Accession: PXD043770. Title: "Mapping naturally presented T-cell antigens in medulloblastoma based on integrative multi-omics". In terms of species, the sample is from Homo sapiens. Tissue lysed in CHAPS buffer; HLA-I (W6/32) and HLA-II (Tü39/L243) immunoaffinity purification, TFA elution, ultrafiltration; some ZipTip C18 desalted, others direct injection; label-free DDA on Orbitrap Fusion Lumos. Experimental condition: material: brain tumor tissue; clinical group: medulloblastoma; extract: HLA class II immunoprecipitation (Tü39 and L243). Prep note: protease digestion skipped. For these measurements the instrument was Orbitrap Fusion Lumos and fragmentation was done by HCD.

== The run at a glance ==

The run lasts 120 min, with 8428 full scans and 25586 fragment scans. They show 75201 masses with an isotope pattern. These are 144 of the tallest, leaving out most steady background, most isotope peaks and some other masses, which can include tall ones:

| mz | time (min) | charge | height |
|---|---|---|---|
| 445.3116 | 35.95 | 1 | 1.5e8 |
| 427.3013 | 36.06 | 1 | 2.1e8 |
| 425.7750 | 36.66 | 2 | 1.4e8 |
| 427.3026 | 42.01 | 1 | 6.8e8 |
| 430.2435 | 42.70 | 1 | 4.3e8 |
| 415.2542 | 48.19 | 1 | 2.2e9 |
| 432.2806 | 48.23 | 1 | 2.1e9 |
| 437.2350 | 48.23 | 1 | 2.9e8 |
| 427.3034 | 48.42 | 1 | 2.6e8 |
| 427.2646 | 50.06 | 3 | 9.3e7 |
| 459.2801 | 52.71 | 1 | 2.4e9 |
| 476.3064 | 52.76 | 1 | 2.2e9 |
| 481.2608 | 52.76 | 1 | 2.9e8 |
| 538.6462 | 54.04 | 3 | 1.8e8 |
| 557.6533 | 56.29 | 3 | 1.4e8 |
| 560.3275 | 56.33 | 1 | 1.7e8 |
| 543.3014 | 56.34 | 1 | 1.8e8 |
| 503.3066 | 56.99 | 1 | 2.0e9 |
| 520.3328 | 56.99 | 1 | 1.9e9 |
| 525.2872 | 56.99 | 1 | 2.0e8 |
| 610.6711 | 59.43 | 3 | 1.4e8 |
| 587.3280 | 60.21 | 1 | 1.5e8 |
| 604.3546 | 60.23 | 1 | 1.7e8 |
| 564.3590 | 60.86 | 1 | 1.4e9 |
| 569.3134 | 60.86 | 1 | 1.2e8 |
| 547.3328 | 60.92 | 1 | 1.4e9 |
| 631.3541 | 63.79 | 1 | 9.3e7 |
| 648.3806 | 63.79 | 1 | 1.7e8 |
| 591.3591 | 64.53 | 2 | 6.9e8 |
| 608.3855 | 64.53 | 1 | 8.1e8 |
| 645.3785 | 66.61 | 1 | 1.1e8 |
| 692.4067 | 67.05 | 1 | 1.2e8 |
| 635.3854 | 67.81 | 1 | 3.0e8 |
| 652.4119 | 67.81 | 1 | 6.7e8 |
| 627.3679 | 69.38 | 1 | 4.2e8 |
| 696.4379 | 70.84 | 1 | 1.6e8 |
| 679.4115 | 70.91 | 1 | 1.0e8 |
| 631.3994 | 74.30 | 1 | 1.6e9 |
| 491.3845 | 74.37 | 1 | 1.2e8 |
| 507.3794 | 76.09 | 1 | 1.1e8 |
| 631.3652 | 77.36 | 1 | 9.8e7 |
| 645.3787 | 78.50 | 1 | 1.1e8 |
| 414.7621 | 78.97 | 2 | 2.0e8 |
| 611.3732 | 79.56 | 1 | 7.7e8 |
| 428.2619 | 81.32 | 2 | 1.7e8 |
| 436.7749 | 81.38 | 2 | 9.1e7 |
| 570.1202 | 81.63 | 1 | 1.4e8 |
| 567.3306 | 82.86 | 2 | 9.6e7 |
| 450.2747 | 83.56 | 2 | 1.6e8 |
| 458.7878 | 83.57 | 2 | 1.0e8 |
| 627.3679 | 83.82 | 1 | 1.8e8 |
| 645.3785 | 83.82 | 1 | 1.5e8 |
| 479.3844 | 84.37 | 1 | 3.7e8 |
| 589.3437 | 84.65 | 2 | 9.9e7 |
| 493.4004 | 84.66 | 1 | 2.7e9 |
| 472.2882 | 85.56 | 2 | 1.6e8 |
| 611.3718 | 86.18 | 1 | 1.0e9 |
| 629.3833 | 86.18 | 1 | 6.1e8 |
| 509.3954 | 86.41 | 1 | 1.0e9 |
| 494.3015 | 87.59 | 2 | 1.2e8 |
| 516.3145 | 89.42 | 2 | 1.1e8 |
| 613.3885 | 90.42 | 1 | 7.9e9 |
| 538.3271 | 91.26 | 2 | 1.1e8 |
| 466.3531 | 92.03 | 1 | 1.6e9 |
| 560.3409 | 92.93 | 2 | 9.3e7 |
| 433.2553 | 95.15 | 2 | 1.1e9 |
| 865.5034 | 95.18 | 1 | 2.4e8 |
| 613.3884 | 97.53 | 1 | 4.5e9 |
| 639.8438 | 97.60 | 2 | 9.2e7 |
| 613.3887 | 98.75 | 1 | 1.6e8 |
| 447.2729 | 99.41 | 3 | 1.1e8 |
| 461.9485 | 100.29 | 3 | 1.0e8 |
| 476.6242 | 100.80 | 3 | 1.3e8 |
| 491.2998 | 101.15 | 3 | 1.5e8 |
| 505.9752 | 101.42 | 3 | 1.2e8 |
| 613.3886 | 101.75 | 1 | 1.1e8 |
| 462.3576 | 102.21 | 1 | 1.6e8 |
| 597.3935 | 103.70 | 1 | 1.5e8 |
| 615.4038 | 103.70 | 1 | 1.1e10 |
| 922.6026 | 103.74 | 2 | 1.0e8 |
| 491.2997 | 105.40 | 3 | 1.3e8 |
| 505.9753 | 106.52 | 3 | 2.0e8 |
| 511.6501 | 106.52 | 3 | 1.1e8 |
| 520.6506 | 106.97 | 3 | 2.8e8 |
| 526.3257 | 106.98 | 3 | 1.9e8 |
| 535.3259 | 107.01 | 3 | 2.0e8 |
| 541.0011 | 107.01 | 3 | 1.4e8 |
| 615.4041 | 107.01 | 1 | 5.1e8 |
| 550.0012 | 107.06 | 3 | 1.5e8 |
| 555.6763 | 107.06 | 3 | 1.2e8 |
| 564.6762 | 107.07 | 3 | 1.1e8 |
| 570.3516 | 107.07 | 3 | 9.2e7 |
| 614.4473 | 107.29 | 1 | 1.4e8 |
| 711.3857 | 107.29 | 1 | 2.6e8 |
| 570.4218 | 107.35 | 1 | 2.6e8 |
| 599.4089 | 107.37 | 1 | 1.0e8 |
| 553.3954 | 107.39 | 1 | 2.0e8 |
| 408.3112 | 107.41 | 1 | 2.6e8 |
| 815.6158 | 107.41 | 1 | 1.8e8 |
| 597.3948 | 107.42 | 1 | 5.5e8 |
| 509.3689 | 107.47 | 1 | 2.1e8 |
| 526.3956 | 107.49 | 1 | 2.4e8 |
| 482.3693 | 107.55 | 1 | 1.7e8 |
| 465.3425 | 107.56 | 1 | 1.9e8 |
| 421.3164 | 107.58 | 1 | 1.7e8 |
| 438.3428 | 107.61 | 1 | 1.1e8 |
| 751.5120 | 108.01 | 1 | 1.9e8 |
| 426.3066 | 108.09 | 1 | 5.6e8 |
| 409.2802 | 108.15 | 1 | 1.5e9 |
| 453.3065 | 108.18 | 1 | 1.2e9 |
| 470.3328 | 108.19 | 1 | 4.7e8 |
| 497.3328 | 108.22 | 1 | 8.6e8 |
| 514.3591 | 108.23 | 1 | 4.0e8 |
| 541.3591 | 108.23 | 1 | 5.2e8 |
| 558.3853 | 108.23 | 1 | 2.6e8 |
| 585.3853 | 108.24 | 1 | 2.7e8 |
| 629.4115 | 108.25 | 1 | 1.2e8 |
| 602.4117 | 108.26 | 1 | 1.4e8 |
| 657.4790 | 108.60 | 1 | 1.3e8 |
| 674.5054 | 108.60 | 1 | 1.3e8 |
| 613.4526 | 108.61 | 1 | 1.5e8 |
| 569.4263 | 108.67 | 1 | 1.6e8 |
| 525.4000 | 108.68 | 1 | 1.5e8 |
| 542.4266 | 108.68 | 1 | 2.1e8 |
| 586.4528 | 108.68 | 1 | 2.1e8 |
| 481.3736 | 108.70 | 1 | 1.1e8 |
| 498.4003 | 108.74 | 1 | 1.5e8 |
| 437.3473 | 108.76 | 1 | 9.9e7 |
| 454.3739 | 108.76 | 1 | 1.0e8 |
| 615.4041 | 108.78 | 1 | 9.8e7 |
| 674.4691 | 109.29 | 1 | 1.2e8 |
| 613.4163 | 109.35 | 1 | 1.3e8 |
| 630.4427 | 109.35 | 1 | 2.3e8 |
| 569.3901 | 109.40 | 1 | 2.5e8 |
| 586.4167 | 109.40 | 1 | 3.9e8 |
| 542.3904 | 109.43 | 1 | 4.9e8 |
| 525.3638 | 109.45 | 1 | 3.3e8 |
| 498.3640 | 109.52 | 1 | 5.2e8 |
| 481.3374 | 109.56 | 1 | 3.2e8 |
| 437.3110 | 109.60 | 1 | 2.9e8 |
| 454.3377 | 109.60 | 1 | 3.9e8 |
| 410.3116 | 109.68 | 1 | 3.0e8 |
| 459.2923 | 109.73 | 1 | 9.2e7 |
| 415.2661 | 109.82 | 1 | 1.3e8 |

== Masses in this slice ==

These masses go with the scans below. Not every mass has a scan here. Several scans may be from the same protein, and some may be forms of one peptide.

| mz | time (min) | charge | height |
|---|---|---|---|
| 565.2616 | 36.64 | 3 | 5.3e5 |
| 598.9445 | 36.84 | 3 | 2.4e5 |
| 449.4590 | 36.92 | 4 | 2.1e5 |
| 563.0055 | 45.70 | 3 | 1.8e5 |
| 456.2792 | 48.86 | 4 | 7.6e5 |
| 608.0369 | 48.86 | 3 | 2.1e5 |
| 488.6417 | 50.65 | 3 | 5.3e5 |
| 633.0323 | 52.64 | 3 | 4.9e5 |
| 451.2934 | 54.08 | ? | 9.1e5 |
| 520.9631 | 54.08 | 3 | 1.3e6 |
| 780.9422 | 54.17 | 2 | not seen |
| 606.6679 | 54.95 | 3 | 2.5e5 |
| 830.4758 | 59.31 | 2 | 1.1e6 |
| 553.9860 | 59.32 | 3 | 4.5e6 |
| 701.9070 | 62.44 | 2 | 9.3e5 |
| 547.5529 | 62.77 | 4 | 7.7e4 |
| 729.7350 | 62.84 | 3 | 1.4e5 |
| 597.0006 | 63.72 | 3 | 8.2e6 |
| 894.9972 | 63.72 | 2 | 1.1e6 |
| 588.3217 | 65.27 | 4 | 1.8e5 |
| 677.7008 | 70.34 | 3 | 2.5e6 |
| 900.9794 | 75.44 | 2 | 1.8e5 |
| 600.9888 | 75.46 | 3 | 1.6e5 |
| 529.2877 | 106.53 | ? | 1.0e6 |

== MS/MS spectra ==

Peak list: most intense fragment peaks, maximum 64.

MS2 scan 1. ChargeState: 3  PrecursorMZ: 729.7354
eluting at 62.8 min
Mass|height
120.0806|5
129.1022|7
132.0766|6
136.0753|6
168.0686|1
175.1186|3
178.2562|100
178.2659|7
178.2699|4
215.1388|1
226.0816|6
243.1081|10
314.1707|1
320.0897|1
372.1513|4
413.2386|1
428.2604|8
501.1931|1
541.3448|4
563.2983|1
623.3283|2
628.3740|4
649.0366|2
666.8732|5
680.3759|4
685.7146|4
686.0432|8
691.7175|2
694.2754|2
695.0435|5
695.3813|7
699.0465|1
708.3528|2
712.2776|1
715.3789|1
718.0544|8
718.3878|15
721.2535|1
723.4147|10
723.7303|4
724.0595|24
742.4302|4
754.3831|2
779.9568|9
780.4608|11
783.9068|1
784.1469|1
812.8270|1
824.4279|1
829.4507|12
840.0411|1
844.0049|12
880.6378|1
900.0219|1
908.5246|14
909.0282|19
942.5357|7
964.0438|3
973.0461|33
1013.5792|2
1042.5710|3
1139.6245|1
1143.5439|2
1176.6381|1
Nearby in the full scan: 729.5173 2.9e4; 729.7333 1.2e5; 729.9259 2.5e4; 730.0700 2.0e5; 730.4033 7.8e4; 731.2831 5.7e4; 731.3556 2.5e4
Assignment: NQEEKILRYALSNSIGPVR
P(correct): 0.99
Next best: none close
From: Nidogen-1 (NID1, P14543)
Annotated peaks: 973.0461 [y17^2+], 724.0595 [precursor-NH3^3+], 909.0282 [y16^2+ iso1], 908.5246 [y16^2+], 829.4507 [y8], 844.0049 [y15^2+], 780.4608 [y14^2+ iso1], 723.4147 [y13^2+], 243.1081 [b2], 779.9568 [y14^2+], 428.2604 [y4], 942.5357 [y9], 226.0816 [b2-NH3], 136.0753 [immonium Y], 666.8732 [y12^2+], 372.1513 [b3], 628.3740 [y6], 541.3448 [y5], 723.7303 [precursor-H2O^3+], 964.0438 [y17-H2O^2+], 175.1186 [y1], 623.3283 [b10^2+], 691.7175 [y18^3+], 649.0366 [y17^3+], 1013.5792 [y10], 1176.6381 [y11], 501.1931 [b4]

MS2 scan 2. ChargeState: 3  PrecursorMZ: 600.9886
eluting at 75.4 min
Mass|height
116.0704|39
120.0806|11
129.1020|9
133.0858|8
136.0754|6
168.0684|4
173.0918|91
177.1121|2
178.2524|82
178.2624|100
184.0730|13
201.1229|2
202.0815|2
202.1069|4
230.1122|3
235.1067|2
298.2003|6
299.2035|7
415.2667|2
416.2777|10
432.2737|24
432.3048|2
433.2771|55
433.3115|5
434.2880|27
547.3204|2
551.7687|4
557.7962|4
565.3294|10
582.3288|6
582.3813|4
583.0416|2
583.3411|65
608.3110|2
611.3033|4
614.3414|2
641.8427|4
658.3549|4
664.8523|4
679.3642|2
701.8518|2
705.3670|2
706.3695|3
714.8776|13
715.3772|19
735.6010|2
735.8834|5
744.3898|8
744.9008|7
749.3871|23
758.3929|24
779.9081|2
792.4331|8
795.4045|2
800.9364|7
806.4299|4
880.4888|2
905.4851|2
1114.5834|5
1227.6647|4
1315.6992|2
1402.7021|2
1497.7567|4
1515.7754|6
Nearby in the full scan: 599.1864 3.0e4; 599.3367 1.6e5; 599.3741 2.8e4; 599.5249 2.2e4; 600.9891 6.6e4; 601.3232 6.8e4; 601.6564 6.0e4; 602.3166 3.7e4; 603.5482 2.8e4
Assignment: (-17.03)-QEEKILRYALSNSIGP
P(correct): 0.98
Next best: none close
From: Nidogen-1 (NID1, P14543)
Annotated peaks: 173.0918 [y2], 116.0704 [y1], 749.3871 [b13-H2O^2+], 715.3772 [b12^2+ iso1], 714.8776 [b12^2+], 136.0754 [immonium Y], 1515.7754 [b13], 1114.5834 [b9], 1497.7567 [b13-H2O], 557.7962 [b9^2+], 611.3033 [b5], 1227.6647 [b10], 806.4299 [b14-NH3^2+], 706.3695 [b6-H2O], 880.4888 [b7], 614.3414 [b10^2+]

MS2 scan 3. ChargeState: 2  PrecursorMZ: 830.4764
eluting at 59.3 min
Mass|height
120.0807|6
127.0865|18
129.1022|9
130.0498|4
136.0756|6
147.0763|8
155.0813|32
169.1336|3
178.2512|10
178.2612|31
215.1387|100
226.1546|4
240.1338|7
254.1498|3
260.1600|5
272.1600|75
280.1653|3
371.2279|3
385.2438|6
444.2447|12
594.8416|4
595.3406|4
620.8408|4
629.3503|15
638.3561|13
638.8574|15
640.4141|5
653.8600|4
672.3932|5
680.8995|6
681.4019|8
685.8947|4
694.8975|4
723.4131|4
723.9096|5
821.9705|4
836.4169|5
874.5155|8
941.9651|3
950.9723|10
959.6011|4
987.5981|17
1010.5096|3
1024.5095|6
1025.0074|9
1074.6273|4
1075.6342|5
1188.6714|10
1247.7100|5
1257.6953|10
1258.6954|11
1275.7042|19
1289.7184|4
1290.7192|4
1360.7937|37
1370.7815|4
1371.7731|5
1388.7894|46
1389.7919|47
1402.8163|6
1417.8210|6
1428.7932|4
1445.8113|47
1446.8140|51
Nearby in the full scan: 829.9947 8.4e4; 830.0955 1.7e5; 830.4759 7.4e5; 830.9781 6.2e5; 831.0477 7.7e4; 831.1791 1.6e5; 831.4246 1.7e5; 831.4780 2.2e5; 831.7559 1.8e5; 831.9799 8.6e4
Assignment: EKILRYALSNSIGPV
P(correct): 0.98
Next best: none close
From: Nidogen-1 (NID1, P14543)
Annotated peaks: 215.1387 [y2], 272.1600 [y3], 1446.8140 [b13 iso1], 1389.7919 [b12 iso1], 1445.8113 [b13], 1388.7894 [b12], 1360.7937 [a12], 155.0813 [int. GP], 1275.7042 [b11], 127.0865 [int. GP-CO], 987.5981 [b8], 638.8574 [b11^2+ iso1], 629.3503 [b11-H2O^2+], 638.3561 [b11^2+], 1258.6954 [b11-H2O iso1], 1188.6714 [b10], 1257.6953 [b11-H2O], 874.5155 [b7], 240.1338 [b2-H2O], 136.0756 [immonium Y], 385.2438 [y4], 1417.8210 [a13], 1402.8163 [y13], 723.9096 [b13^2+ iso1], 1371.7731 [b12-NH3], 1247.7100 [a11], 640.4141 [b5], 1075.6342 [b9 iso1], 959.6011 [a8], 1290.7192 [y12 iso1], 1289.7184 [y12], 1428.7932 [b13-NH3], 723.4131 [b13^2+], 1074.6273 [b9], 595.3406 [b10^2+ iso1], 594.8416 [b10^2+], 1370.7815 [b12-H2O], 694.8975 [b12^2+], 685.8947 [b12-H2O^2+], 371.2279 [b3], 254.1498 [y3-H2O]

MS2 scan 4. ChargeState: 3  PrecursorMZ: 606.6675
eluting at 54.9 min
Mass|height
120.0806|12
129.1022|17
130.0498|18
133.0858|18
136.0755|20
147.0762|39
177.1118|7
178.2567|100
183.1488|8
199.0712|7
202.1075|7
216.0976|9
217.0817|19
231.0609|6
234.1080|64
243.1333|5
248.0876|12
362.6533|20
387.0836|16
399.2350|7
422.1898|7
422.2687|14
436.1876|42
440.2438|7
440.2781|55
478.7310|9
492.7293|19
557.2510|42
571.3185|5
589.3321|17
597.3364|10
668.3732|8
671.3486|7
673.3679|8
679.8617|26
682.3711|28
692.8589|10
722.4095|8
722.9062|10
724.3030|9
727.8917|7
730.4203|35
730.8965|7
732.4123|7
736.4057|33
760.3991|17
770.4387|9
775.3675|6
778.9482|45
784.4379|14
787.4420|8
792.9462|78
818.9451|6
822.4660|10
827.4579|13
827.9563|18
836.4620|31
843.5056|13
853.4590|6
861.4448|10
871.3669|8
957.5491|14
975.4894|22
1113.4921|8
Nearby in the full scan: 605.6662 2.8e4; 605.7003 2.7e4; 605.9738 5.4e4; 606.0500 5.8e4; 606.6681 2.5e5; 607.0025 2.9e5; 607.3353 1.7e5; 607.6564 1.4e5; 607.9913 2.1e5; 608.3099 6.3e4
Assignment: IERPTYTNLNRLISQ
P(correct): 0.99
Next best: none close
From: Tubulin alpha-1C chain (TUBA1C, Q9BQE3) (or a close relative)
Annotated peaks: 792.9462 [b13^2+], 234.1080 [y2], 147.0762 [y1], 730.4203 [y6], 736.4057 [b12^2+], 836.4620 [b14^2+], 679.8617 [b11^2+], 975.4894 [b8], 136.0755 [immonium Y], 217.0817 [y2-NH3], 130.0498 [y1-NH3], 827.9563 [b14-NH3^2+], 760.3991 [b6], 784.4379 [b13-NH3^2+], 957.5491 [y8], 827.4579 [b14-H2O^2+], 843.5056 [y7], 597.3364 [b5], 861.4448 [b7], 216.0976 [y2-H2O], 727.8917 [b12-NH3^2+], 671.3486 [b11-NH3^2+], 399.2350 [b3], 243.1333 [b2]

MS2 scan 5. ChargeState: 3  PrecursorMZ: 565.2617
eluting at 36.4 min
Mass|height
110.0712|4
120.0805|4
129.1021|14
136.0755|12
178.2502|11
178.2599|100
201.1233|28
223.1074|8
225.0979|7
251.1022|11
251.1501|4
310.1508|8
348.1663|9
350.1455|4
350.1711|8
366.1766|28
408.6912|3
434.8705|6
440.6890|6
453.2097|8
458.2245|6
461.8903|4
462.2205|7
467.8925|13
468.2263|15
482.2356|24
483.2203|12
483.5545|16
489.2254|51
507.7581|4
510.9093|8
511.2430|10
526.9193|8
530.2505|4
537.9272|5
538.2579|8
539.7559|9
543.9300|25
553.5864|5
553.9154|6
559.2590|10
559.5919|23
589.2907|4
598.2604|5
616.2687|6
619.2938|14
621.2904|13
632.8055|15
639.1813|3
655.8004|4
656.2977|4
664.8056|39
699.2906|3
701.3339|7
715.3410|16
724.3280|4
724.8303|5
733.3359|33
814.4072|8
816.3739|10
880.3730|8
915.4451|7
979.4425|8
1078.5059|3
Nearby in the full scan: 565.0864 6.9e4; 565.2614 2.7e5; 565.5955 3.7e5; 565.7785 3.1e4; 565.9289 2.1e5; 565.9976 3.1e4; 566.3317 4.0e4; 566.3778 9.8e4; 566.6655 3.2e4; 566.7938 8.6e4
Assignment: DLHSYVVM(+15.99)NHGRSY
P(correct): 0.99
Next best: none close
From: Nidogen-1 (NID1, P14543)
Annotated peaks: 489.2254 [y12^3+], 664.8056 [y11^2+], 733.3359 [y6], 366.1766 [b3], 201.1233 [a2], 543.9300 [precursor-CH4SO^3+], 482.2356 [y4], 559.5919 [precursor-NH3^3+], 715.3410 [b6], 632.8055 [y11-CH4SO^2+], 619.2938 [y5], 621.2904 [y10^2+], 136.0755 [immonium Y], 251.1022 [y2-H2O], 559.2590 [precursor-H2O^3+], 816.3739 [y7-CH4SO], 348.1663 [b3-H2O], 539.7559 [y9^2+], 979.4425 [y8], 880.3730 [y7], 310.1508 [y5^2+], 350.1711 [int. SYV], 453.2097 [b4], 526.9193 [y13^3+], 814.4072 [b7], 915.4451 [y8-CH4SO], 225.0979 [int. HS], 616.2687 [b5], 440.6890 [y7^2+], 724.8303 [y12-H2O^2+ iso1], 598.2604 [b5-H2O], 656.2977 [y11-NH3^2+], 589.2907 [y10-CH4SO^2+], 110.0712 [immonium H], 655.8004 [y11-H2O^2+], 251.1501 [int. LH], 724.3280 [y12-H2O^2+], 507.7581 [y9-CH4SO^2+], 1078.5059 [y9], 408.6912 [y7-CH4SO^2+]

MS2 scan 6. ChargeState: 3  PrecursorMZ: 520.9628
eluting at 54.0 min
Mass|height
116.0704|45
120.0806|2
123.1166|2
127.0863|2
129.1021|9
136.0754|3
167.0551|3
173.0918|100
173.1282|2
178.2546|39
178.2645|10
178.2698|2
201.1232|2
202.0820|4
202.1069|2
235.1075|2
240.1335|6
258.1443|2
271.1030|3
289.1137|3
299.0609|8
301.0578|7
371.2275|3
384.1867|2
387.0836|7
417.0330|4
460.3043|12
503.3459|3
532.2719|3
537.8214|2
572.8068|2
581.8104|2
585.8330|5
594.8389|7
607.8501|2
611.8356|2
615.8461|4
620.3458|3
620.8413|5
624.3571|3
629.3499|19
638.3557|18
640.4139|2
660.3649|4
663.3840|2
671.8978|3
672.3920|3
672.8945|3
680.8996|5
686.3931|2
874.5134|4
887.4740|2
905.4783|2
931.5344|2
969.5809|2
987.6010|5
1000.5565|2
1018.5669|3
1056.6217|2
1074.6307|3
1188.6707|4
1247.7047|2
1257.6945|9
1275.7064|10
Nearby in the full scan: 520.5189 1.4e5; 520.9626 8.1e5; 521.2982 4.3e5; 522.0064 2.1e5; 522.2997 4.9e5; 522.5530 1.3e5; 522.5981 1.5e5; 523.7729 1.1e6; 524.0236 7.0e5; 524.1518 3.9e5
Compared with scan 3, this peptide measures about 99.07 Da lighter. The peaks in common include that scan's b5, b7, b8, b9, b10, b10^2+, b11 and b11^2+. Moved by the same mass: that scan's y2 to 116.0704 (y1 here), y3 to 173.0918 (y2 here).
Assignment: EKILRYALSNSIGP
P(correct): 0.99
Next best: none close
From: Nidogen-1 (NID1, P14543)
Annotated peaks: 173.0918 [y2], 116.0704 [y1], 629.3499 [b11-H2O^2+], 638.3557 [b11^2+], 1275.7064 [b11], 1257.6945 [b11-H2O], 594.8389 [b10^2+], 240.1335 [b2-H2O], 987.6010 [b8], 585.8330 [b10-H2O^2+], 202.0820 [int. SN], 874.5134 [b7], 1188.6707 [b10], 271.1030 [int. SNS-H2O], 1074.6307 [b9], 136.0754 [immonium Y], 371.2275 [b3], 289.1137 [int. SNS], 537.8214 [b9^2+], 173.1282 [int. LS-CO], 1056.6217 [b9-H2O], 969.5809 [b8-H2O], 235.1075 [int. YA], 258.1443 [b2], 201.1232 [int. LS], 1247.7047 [a11], 640.4139 [b5]

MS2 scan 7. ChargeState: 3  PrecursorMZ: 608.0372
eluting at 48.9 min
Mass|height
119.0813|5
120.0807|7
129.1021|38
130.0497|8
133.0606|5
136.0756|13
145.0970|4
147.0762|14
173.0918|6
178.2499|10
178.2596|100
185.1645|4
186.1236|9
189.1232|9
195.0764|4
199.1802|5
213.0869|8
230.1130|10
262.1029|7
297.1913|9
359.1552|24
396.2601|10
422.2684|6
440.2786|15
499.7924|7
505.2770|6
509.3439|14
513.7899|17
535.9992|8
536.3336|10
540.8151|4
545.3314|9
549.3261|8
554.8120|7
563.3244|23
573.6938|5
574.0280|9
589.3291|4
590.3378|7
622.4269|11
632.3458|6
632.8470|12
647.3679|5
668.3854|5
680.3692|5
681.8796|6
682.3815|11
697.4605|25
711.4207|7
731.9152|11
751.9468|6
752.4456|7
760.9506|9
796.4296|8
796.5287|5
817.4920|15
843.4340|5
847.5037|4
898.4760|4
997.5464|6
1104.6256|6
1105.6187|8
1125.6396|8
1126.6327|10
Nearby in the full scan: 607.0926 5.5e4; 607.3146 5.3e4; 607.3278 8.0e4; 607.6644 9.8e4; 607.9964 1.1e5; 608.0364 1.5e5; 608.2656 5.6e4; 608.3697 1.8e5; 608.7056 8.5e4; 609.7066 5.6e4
Assignment: KTEAKAFLHVPAKVIIG
P(correct): 0.90
Next best: none close
From: Nidogen-1 (NID1, P14543)
Annotated peaks: 697.4605 [y7], 563.3244 [b10^2+], 513.7899 [b9^2+], 817.4920 [b15^2+], 509.3439 [int. PAKVI], 622.4269 [int. PAKVII], 396.2601 [int. VPAK], 760.9506 [b14^2+], 297.1913 [int. PAK], 189.1232 [y2], 1125.6396 [b10], 554.8120 [b10-NH3^2+], 120.0807 [immonium F], 752.4456 [b14-H2O^2+ iso1], 711.4207 [b13^2+], 751.9468 [b14-H2O^2+], 505.2770 [b9-NH3^2+], 647.3679 [b12^2+], 796.5287 [y8], 847.5037 [y16^2+]
Probably co-isolated: ATGKPPQYIAVHVVPDQ [z=3] - 147.0762 [y1], 173.0918 [b2], 230.1130 [b3], 262.1029 [y2], 359.1552 [y3], 680.3692 [b7], 843.4340 [b8], 1126.6327 [b11]

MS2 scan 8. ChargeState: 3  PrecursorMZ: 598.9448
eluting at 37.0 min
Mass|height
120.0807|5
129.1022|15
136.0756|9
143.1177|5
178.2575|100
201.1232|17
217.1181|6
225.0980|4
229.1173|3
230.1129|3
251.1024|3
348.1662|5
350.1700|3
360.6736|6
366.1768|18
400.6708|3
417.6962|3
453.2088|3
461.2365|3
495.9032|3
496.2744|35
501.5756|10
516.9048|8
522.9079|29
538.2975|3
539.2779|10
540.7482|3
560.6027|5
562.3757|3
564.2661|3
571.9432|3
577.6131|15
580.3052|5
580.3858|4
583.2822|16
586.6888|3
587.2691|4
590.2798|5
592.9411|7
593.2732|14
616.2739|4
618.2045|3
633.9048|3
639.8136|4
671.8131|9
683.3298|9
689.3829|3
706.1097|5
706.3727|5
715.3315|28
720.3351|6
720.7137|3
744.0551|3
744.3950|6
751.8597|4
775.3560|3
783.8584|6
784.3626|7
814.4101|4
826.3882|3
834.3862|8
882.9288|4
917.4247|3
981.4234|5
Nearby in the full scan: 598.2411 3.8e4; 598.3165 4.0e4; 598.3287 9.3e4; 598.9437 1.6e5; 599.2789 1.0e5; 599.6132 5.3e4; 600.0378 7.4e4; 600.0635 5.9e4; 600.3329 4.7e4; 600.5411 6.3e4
Compared with scan 5, this peptide measures about 101.05 Da heavier. Recurring here: scan 5's b3, b4, b5, b6 and b7. Shifted by that mass, divided by the ion's charge: scan 5's y4 to 583.2822 (y5 here), y5 to 720.3351 (y6 here), y5^2+ to 360.6736 (y6^2+ here), y6 to 834.3862 (y7 here), y7 to 981.4234 (y8 here).
Assignment: DLHSYVVM(+15.99)NHGRSYT
P(correct): 0.99
Next best: none close
From: Nidogen-1 (NID1, P14543)
Annotated peaks: 522.9079 [y13^3+], 715.3315 [b6], 366.1768 [b3], 201.1232 [a2], 583.2822 [y5], 577.6131 [precursor-CH4SO^3+], 593.2732 [precursor-NH3^3+], 671.8131 [y11^2+], 136.0756 [immonium Y], 834.3862 [y7], 784.3626 [y13^2+ iso1], 592.9411 [precursor-H2O^3+], 783.8584 [y13^2+], 720.3351 [y6], 360.6736 [y6^2+], 560.6027 [y14^3+], 590.2798 [y10^2+], 981.4234 [y8], 348.1662 [b3-H2O], 751.8597 [y13-CH4SO^2+], 814.4101 [b7], 616.2739 [b5], 639.8136 [y11-CH4SO^2+], 350.1700 [int. SYV], 540.7482 [y9^2+], 917.4247 [y8-CH4SO], 417.6962 [y7^2+], 453.2088 [b4], 775.3560 [y13-NH3^2+], 229.1173 [b2]

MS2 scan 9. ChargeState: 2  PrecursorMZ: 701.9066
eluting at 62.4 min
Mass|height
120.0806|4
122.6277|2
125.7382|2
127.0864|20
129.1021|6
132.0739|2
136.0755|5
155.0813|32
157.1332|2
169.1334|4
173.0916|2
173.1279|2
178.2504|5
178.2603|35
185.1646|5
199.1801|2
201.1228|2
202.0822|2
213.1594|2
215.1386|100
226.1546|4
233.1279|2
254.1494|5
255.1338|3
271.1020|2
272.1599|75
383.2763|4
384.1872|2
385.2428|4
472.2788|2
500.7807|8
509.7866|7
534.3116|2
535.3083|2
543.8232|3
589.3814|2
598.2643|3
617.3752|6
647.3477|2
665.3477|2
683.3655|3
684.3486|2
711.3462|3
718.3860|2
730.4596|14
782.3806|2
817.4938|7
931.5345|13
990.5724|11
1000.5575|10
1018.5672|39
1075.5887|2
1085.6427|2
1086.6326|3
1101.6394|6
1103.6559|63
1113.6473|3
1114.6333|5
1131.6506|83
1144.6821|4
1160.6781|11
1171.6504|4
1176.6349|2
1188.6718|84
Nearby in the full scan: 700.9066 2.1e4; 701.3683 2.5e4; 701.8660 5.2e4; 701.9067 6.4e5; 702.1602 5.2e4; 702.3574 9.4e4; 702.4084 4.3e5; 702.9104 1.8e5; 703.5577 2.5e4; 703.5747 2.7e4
Relative to scan 3, this peptide measures about 257.14 Da lighter. The peaks in common include that scan's y2, y3 and y4. Shifted by that mass: scan 3's b5 to 383.2763 (b3 here), b7 to 617.3752 (b5 here), b8 to 730.4596 (b6 here), b9 to 817.4938 (b7 here), b10 to 931.5345 (b8 here).
Assignment: ILRYALSNSIGPV
P(correct): 0.99
Next best: none close
From: Nidogen-1 (NID1, P14543)
Annotated peaks: 215.1386 [y2], 1188.6718 [b11], 1131.6506 [b10], 272.1599 [y3], 1103.6559 [a10], 1018.5672 [b9], 155.0813 [int. GP], 127.0864 [int. GP-CO], 730.4596 [b6], 931.5345 [b8], 1160.6781 [a11], 990.5724 [a9], 1000.5575 [b9-H2O], 500.7807 [b9-H2O^2+], 509.7866 [b9^2+], 817.4938 [b7], 617.3752 [b5], 1114.6333 [b10-NH3], 136.0755 [immonium Y], 254.1494 [y3-H2O], 1171.6504 [b11-NH3], 385.2428 [y4], 383.2763 [b3], 1113.6473 [b10-H2O], 199.1801 [a2], 173.1279 [int. LS-CO], 201.1228 [int. LS], 472.2788 [y5], 1176.6349 [y11], 589.3814 [a5], 202.0822 [int. SN]

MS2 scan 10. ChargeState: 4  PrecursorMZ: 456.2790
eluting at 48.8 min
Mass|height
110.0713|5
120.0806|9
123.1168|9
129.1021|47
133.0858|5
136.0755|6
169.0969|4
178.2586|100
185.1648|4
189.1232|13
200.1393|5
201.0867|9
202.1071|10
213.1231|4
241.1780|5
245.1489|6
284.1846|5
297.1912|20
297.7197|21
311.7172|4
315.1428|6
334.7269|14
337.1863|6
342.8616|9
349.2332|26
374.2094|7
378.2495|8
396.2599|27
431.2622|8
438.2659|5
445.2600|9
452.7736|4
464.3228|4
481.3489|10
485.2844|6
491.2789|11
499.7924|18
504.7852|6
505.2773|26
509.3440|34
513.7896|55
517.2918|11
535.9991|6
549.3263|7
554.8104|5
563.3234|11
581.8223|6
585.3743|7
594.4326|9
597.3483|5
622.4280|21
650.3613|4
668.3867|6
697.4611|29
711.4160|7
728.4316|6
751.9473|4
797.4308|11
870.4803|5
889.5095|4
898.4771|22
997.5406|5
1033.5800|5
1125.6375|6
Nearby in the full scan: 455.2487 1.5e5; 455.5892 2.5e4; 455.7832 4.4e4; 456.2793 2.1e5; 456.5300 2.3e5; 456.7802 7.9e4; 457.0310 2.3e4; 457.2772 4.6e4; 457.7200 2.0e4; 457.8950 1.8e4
The same neutral mass as scan 7, at another charge and at about the same time. The peaks in common include that scan's b9^2+, b10, b10^2+, b13^2+, y2 and y7.
Assignment: KTEAKAFLHVPAKVIIG
P(correct): 0.90
Next best: none close
From: Nidogen-1 (NID1, P14543)
Annotated peaks: 513.7896 [b9^2+], 509.3440 [int. PAKVI], 697.4611 [y7], 396.2599 [int. VPAK], 349.2332 [y7^2+], 505.2773 [b9-NH3^2+], 622.4280 [int. PAKVII], 297.1912 [int. PAK], 189.1232 [y2], 563.3234 [b10^2+], 342.8616 [b9^3+], 445.2600 [b8^2+], 120.0806 [immonium F], 711.4160 [b13^2+], 1125.6375 [b10], 504.7852 [b9-H2O^2+], 554.8104 [b10-NH3^2+], 110.0713 [immonium H], 213.1231 [b2-NH3], 751.9473 [b14-H2O^2+], 889.5095 [b8]

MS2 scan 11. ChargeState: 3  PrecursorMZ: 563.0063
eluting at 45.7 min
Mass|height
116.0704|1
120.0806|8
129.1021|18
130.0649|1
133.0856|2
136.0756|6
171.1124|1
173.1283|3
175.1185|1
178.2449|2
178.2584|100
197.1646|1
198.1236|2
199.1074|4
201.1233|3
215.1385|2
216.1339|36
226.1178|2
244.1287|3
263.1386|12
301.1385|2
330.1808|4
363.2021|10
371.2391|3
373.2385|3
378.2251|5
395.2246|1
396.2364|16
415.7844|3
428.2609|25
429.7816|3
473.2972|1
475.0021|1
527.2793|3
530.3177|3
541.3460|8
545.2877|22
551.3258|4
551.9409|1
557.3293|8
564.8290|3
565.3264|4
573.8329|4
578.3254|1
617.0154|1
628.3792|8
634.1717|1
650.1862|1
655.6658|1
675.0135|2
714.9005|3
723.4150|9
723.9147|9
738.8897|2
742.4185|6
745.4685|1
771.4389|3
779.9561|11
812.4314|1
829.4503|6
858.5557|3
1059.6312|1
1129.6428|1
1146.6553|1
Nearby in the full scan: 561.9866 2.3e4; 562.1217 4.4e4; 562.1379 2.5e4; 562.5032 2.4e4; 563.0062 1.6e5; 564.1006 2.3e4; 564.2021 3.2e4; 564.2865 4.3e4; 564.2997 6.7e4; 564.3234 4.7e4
Compared with scan 1, the neutral mass is about 500.19 Da lighter. The peaks in common include that scan's y1, y4, y5, y6, y8, y13^2+ and y14^2+. Shifted by that mass, divided by the ion's charge: that scan's b10^2+ to 373.2385 (b6^2+ here).
Assignment: KILRYALSNSIGPVR
P(correct): 0.99
Next best: none close
From: Nidogen-1 (NID1, P14543)
Annotated peaks: 428.2609 [y4], 779.9561 [y14^2+], 363.2021 [y7-NH3^2+], 723.9147 [y13^2+ iso1], 723.4150 [y13^2+], 541.3460 [y5], 628.3792 [y6], 557.3293 [precursor-NH3^3+], 136.0756 [immonium Y], 829.4503 [y8], 742.4185 [y7], 573.8329 [b10^2+], 565.3264 [b10-NH3^2+], 714.9005 [y13-NH3^2+], 530.3177 [b9^2+], 429.7816 [b7^2+], 371.2391 [y3], 858.5557 [b7], 771.4389 [y14-NH3^2+], 564.8290 [b10-H2O^2+], 373.2385 [b6^2+], 812.4314 [y8-NH3], 473.2972 [b8^2+], 745.4685 [b6], 1146.6553 [b10], 1059.6312 [b9], 1129.6428 [b10-NH3], 175.1185 [y1]

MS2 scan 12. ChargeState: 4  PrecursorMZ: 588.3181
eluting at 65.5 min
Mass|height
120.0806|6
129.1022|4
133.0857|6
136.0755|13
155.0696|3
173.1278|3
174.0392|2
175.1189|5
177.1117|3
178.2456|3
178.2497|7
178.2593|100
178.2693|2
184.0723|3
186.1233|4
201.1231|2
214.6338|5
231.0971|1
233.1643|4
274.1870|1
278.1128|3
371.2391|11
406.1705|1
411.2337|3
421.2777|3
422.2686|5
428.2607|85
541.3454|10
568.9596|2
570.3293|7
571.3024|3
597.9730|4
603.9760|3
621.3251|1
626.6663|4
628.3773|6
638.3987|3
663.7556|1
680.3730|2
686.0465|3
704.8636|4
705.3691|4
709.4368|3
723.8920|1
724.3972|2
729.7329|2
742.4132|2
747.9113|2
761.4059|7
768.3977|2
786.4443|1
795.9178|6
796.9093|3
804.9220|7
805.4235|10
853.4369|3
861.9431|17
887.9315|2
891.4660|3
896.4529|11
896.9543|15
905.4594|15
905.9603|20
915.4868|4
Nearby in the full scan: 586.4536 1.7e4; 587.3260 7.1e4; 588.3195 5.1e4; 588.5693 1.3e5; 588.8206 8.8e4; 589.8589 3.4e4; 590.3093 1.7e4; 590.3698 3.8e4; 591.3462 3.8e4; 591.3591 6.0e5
Against scan 1, this peptide measures about 163.06 Da heavier. Shared peaks include that scan's y1, y4, y5 and y6. Shifted by that mass, divided by the ion's charge: scan 1's b2 to 406.1705 (b3 here), b10^2+ to 704.8636 (b11^2+ here).
Assignment: YNQEEKILRYALSNSIGPVR
P(correct): 0.99
Next best: none close
From: Nidogen-1 (NID1, P14543)
Annotated peaks: 428.2607 [y4], 905.9603 [b15^2+ iso1], 861.9431 [b14^2+], 905.4594 [b15^2+], 896.9543 [b15-NH3^2+], 136.0755 [immonium Y], 371.2391 [y3], 896.4529 [b15-H2O^2+], 541.3454 [y5], 805.4235 [b13^2+ iso1], 761.4059 [b12^2+], 804.9220 [b13^2+], 795.9178 [b13-H2O^2+], 628.3773 [y6], 214.6338 [y4^2+], 175.1189 [y1], 186.1233 [y3^2+], 705.3691 [b11^2+ iso1], 704.8636 [b11^2+], 853.4369 [b14-NH3^2+], 603.9760 [b15^3+], 411.2337 [y4-NH3], 278.1128 [b2], 173.1278 [int. LS-CO], 742.4132 [y7], 729.7329 [y19^3+], 201.1231 [int. LS], 406.1705 [b3], 274.1870 [y2]

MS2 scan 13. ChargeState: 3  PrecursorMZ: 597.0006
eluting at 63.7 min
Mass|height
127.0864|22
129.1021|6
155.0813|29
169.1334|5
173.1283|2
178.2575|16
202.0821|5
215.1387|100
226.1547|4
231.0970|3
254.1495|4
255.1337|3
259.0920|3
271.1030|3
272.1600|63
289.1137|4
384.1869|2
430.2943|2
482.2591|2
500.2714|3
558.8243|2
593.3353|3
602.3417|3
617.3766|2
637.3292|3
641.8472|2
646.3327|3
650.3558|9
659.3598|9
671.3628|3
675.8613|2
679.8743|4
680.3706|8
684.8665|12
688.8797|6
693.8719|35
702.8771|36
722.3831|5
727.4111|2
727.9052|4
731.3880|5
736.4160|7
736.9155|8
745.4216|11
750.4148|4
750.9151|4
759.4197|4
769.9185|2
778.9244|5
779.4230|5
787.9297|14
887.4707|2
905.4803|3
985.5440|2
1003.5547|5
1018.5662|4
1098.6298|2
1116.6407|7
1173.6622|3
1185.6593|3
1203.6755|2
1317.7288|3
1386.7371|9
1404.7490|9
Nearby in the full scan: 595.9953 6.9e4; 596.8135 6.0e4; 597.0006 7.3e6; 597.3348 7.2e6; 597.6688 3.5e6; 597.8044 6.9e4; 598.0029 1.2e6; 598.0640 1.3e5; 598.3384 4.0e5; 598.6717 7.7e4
Compared with scan 3, the neutral mass is about 129.04 Da heavier. Shared peaks include scan 3's y2 and y3. Shifted by that mass, divided by the ion's charge: that scan's b3 to 500.2714 (b4 here), b7 to 1003.5547 (b8 here), b8 to 1116.6407 (b9 here), b9 to 1203.6755 (b10 here), b10^2+ to 659.3598 (b11^2+ here).
Assignment: EEKILRYALSNSIGPV
P(correct): 0.99
Next best: none close
From: Nidogen-1 (NID1, P14543)
Annotated peaks: 215.1387 [y2], 272.1600 [y3], 702.8771 [b12^2+], 693.8719 [b12-H2O^2+], 155.0813 [int. GP], 127.0864 [int. GP-CO], 787.9297 [b14^2+], 1386.7371 [b12-H2O], 1404.7490 [b12], 659.3598 [b11^2+], 650.3558 [b11-H2O^2+], 1116.6407 [b9], 202.0821 [int. SN], 779.4230 [b14-NH3^2+], 1003.5547 [b8], 778.9244 [b14-H2O^2+], 750.9151 [b13-H2O^2+ iso1], 750.4148 [b13-H2O^2+], 254.1495 [y3-H2O], 759.4197 [b13^2+], 289.1137 [int. SNS], 271.1030 [int. SNS-H2O], 602.3417 [b10^2+], 593.3353 [b10-H2O^2+], 231.0970 [a2], 259.0920 [b2], 1185.6593 [b10-H2O], 500.2714 [b4], 558.8243 [b9^2+], 1098.6298 [b9-H2O], 482.2591 [b4-H2O], 985.5440 [b8-H2O], 1203.6755 [b10]

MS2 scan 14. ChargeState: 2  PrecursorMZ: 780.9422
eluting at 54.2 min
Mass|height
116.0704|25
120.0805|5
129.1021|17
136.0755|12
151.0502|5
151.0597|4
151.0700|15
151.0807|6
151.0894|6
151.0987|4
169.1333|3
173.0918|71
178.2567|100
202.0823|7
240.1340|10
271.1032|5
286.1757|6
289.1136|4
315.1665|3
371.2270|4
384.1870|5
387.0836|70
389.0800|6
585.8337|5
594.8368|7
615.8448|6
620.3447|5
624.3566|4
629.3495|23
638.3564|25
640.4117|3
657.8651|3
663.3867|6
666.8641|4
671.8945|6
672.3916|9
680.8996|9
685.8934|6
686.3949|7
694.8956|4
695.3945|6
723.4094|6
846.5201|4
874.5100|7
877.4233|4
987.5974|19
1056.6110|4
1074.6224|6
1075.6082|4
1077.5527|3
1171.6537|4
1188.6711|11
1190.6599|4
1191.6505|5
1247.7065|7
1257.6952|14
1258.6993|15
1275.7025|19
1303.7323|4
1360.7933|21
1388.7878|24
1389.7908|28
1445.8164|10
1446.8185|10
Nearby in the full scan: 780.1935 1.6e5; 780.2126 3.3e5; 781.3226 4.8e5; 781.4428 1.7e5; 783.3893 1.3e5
The same neutral mass as scan 6, in a different charge state and at about the same time. The peaks in common include scan 6's b8, b9, b10, b10^2+, b11, b11^2+, y1 and y2.
Assignment: EKILRYALSNSIGP
P(correct): 0.98
Next best: none close
From: Nidogen-1 (NID1, P14543)
Annotated peaks: 173.0918 [y2], 1389.7908 [b12 iso1], 638.3564 [b11^2+], 116.0704 [y1], 1388.7878 [b12], 629.3495 [b11-H2O^2+], 1360.7933 [a12], 987.5974 [b8], 1275.7025 [b11], 1258.6993 [b11-H2O iso1], 1257.6952 [b11-H2O], 136.0755 [immonium Y], 1188.6711 [b10], 240.1340 [b2-H2O], 1446.8185 [b13 iso1], 1445.8164 [b13], 874.5100 [b7], 1247.7065 [a11], 686.3949 [b12-H2O^2+ iso1], 202.0823 [int. SN], 594.8368 [b10^2+], 695.3945 [b12^2+ iso1], 1074.6224 [b9], 286.1757 [y3], 723.4094 [b13^2+], 685.8934 [b12-H2O^2+], 585.8337 [b10-H2O^2+], 271.1032 [int. SNS-H2O], 289.1136 [int. SNS], 1190.6599 [y11], 1303.7323 [y12], 371.2270 [b3], 694.8956 [b12^2+], 1056.6110 [b9-H2O], 846.5201 [a7], 1171.6537 [b10-NH3], 1077.5527 [y10], 315.1665 [int. LSN], 640.4117 [b5]

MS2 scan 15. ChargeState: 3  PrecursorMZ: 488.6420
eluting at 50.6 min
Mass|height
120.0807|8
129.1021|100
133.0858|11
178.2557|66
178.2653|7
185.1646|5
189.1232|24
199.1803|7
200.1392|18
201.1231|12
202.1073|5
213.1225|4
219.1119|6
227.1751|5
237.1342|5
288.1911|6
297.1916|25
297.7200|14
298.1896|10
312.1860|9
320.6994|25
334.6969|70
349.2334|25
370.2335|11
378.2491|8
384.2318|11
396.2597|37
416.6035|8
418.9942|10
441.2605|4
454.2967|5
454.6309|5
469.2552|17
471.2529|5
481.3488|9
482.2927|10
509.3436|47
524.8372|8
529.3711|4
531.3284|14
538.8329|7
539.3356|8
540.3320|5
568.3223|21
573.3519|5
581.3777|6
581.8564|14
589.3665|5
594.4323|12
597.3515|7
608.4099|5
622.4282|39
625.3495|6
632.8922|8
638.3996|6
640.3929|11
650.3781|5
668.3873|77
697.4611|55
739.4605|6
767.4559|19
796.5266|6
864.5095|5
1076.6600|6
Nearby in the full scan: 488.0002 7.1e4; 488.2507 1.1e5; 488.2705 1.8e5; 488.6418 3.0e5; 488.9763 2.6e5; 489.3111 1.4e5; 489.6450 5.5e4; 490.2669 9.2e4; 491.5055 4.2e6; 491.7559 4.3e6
Relative to scan 10, the neutral mass is about 358.18 Da lighter. Shared peaks include scan 10's y2, y7 and y7^2+. Moved by the same mass, divided by the ion's charge: scan 10's b8 to 531.3284 (b5 here), b9^2+ to 334.6969 (b6^2+ here), b10 to 767.4559 (b7 here), b10^2+ to 384.2318 (b7^2+ here).
Assignment: AKAFLHVPAKVIIG
P(correct): 0.99
Next best: none close
From: Nidogen-1 (NID1, P14543)
Annotated peaks: 668.3873 [b6], 334.6969 [b6^2+], 697.4611 [y7], 509.3436 [int. PAKVI], 622.4282 [int. PAKVII], 396.2597 [int. VPAK], 297.1916 [int. PAK], 349.2334 [y7^2+], 189.1232 [y2], 767.4559 [b7], 200.1392 [b2], 469.2552 [int. AFLH], 531.3284 [b5], 581.8564 [b11^2+], 640.3929 [a6], 384.2318 [b7^2+], 120.0807 [immonium F], 632.8922 [y12^2+], 796.5266 [y8], 638.3996 [b12^2+], 739.4605 [a7], 864.5095 [b8], 650.3781 [b6-H2O], 529.3711 [y5]

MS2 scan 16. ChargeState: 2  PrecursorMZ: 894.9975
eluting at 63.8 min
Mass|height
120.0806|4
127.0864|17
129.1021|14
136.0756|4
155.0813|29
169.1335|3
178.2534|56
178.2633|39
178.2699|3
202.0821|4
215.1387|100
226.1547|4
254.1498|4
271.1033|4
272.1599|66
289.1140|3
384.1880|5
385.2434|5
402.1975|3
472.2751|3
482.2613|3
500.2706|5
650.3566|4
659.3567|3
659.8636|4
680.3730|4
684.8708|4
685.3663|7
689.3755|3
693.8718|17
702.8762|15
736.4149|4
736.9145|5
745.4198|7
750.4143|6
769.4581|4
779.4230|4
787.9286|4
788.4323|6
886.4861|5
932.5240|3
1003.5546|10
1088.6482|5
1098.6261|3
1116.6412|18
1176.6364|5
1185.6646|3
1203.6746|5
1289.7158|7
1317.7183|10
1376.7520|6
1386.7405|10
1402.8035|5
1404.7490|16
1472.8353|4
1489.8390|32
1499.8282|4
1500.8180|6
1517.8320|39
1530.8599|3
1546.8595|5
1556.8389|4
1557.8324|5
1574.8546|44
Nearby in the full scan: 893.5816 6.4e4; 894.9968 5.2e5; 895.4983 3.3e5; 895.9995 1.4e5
The same neutral mass as scan 13, at another charge and at about the same time. Recurring here: that scan's b9, b10, b11^2+, b12, b12^2+, b14^2+, y2 and y3.
Assignment: EEKILRYALSNSIGPV
P(correct): 0.99
Next best: none close
From: Nidogen-1 (NID1, P14543)
Annotated peaks: 215.1387 [y2], 272.1599 [y3], 1574.8546 [b14], 1517.8320 [b13], 1489.8390 [a13], 155.0813 [int. GP], 1116.6412 [b9], 693.8718 [b12-H2O^2+], 127.0864 [int. GP-CO], 1404.7490 [b12], 702.8762 [b12^2+], 1386.7405 [b12-H2O], 1003.5546 [b8], 1317.7183 [b11], 1289.7158 [y12], 1500.8180 [b13-NH3], 1376.7520 [a12], 788.4323 [b14^2+ iso1], 750.4143 [b13-H2O^2+], 1546.8595 [a14], 1088.6482 [a9], 1203.6746 [b10], 1402.8035 [y13], 886.4861 [precursor-NH3^2+], 1176.6364 [y11], 500.2706 [b4], 1557.8324 [b14-NH3], 385.2434 [y4], 136.0756 [immonium Y], 787.9286 [b14^2+], 271.1033 [int. SNS-H2O], 769.4581 [b6], 1499.8282 [b13-H2O], 659.8636 [b11^2+ iso1], 650.3566 [b11-H2O^2+], 1556.8389 [b14-H2O], 254.1498 [y3-H2O], 202.0821 [int. SN], 779.4230 [b14-NH3^2+], 659.3567 [b11^2+], 482.2613 [b4-H2O], 472.2751 [y5], 402.1975 [int. LSNS], 932.5240 [b7], 1098.6261 [b9-H2O], 289.1140 [int. SNS], 1185.6646 [b10-H2O]

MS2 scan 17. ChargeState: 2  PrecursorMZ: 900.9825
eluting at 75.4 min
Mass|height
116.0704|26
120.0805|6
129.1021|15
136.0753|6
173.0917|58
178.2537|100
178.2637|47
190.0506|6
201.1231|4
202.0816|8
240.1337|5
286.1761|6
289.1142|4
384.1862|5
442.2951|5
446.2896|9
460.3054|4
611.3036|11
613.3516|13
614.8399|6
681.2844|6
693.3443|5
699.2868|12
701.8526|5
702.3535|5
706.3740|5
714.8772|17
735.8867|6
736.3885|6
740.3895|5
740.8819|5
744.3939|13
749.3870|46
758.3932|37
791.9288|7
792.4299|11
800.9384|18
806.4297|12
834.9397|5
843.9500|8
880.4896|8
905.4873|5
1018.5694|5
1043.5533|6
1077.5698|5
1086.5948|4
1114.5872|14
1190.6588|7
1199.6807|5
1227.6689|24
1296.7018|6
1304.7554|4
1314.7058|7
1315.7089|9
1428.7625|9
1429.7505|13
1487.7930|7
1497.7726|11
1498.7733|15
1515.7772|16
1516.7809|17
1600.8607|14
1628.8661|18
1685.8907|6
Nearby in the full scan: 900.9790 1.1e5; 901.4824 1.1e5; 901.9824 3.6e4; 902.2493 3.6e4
The same neutral mass as scan 2, at another charge and at about the same time. Shared peaks include scan 2's b5, b7, b9, b10, b12^2+, b13, y1 and y2.
Assignment: (-17.03)-QEEKILRYALSNSIGP
P(correct): 0.99
Next best: none close
From: Nidogen-1 (NID1, P14543)
Annotated peaks: 173.0917 [y2], 749.3870 [b13-H2O^2+], 116.0704 [y1], 1227.6689 [b10], 1628.8661 [b14], 1516.7809 [b13 iso1], 714.8772 [b12^2+], 1515.7772 [b13], 1498.7733 [b13-NH3], 1114.5872 [b9], 1600.8607 [a14], 806.4297 [b14-NH3^2+], 611.3036 [b5], 1497.7726 [b13-H2O], 1428.7625 [b12], 1315.7089 [b11 iso1], 202.0816 [int. SN], 880.4896 [b7], 1190.6588 [y11], 1487.7930 [a13], 1314.7058 [b11], 136.0753 [immonium Y], 286.1761 [y3], 1043.5533 [b8], 1296.7018 [b11-H2O], 1685.8907 [b15], 1199.6807 [a10], 834.9397 [b15-NH3^2+], 740.3895 [y8-H2O], 706.3740 [b6-H2O], 1077.5698 [y10], 289.1142 [int. SNS], 1086.5948 [a9], 201.1231 [int. LS]

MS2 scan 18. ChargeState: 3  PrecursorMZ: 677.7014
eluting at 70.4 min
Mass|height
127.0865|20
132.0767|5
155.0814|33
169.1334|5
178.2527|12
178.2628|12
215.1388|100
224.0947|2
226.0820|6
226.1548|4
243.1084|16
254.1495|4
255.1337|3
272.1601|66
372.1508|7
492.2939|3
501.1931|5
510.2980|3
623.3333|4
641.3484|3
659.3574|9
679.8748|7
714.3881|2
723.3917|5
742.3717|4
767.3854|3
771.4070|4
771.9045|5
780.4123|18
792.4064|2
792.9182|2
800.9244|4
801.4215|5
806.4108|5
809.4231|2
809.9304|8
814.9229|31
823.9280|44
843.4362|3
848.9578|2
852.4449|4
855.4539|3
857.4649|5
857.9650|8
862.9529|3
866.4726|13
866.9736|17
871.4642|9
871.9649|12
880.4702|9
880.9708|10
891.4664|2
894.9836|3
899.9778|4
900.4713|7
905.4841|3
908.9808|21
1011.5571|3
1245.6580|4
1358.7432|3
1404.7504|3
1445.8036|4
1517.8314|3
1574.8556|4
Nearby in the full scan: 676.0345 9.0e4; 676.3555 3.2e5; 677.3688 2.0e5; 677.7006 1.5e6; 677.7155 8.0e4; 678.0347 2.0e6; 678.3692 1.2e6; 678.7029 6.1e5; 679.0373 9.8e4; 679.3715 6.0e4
Relative to scan 1, this peptide measures about 156.10 Da lighter. Shared peaks include that scan's b2, b3, b4 and b10^2+. Shifted by that mass: that scan's y4 to 272.1601 (y3 here), y10 to 857.4649 (y9 here).
Assignment: NQEEKILRYALSNSIGPV
P(correct): 0.99
Next best: none close
From: Nidogen-1 (NID1, P14543)
Annotated peaks: 215.1388 [y2], 272.1601 [y3], 823.9280 [b14^2+], 155.0814 [int. GP], 814.9229 [b14-H2O^2+], 908.9808 [b16^2+], 127.0865 [int. GP-CO], 780.4123 [b13^2+], 243.1084 [b2], 871.9649 [b15-NH3^2+], 880.9708 [b15^2+ iso1], 871.4642 [b15-H2O^2+], 880.4702 [b15^2+], 900.4713 [b16-NH3^2+], 372.1508 [b3], 679.8748 [b11^2+], 226.0820 [b2-NH3], 501.1931 [b4], 723.3917 [b12^2+], 857.4649 [y9], 771.9045 [b13-NH3^2+], 254.1495 [y3-H2O], 771.4070 [b13-H2O^2+], 623.3333 [b10^2+], 899.9778 [b16-H2O^2+], 1245.6580 [b10], 742.3717 [b6], 1358.7432 [b11], 1011.5571 [b8], 855.4539 [b7], 714.3881 [b12-H2O^2+]

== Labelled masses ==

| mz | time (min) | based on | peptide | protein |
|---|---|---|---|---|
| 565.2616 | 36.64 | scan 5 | DLHSYVVM(+15.99)NHGRSY | NID1 |
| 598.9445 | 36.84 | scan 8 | DLHSYVVM(+15.99)NHGRSYT | NID1 |
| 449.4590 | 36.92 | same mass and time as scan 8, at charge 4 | DLHSYVVM(+15.99)NHGRSYT | NID1 |
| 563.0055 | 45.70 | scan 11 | KILRYALSNSIGPVR | NID1 |
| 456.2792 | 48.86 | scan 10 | KTEAKAFLHVPAKVIIG | NID1 |
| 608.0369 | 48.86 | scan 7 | KTEAKAFLHVPAKVIIG | NID1 |
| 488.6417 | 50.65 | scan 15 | AKAFLHVPAKVIIG | NID1 |
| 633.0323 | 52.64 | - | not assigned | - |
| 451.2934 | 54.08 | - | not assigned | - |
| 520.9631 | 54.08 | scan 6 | EKILRYALSNSIGP | NID1 |
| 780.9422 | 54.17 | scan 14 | EKILRYALSNSIGP | NID1 |
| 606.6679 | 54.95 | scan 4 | IERPTYTNLNRLISQ | TUBA1C (or a close relative) |
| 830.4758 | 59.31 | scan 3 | EKILRYALSNSIGPV | NID1 |
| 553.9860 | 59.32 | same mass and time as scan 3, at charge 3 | EKILRYALSNSIGPV | NID1 |
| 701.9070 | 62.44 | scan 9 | ILRYALSNSIGPV | NID1 |
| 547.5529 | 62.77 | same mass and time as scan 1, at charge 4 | NQEEKILRYALSNSIGPVR | NID1 |
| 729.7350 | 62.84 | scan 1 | NQEEKILRYALSNSIGPVR | NID1 |
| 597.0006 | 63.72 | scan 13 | EEKILRYALSNSIGPV | NID1 |
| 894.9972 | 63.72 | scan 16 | EEKILRYALSNSIGPV | NID1 |
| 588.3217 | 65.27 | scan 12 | YNQEEKILRYALSNSIGPVR | NID1 |
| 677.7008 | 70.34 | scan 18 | NQEEKILRYALSNSIGPV | NID1 |
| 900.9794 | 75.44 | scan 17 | (-17.03)-QEEKILRYALSNSIGP | NID1 |
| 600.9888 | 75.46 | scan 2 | (-17.03)-QEEKILRYALSNSIGP | NID1 |
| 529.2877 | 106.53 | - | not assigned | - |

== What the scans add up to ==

- Scans 1, 2, 3, 5, 6, 7, 8, 9, 10, 11, 12, 13, 14, 15, 16, 17 and 18: 13 peptides of Nidogen-1 (NID1, P14543). These scans cover residues 457-471, 642-661 and 966-982 of its 1247 residues.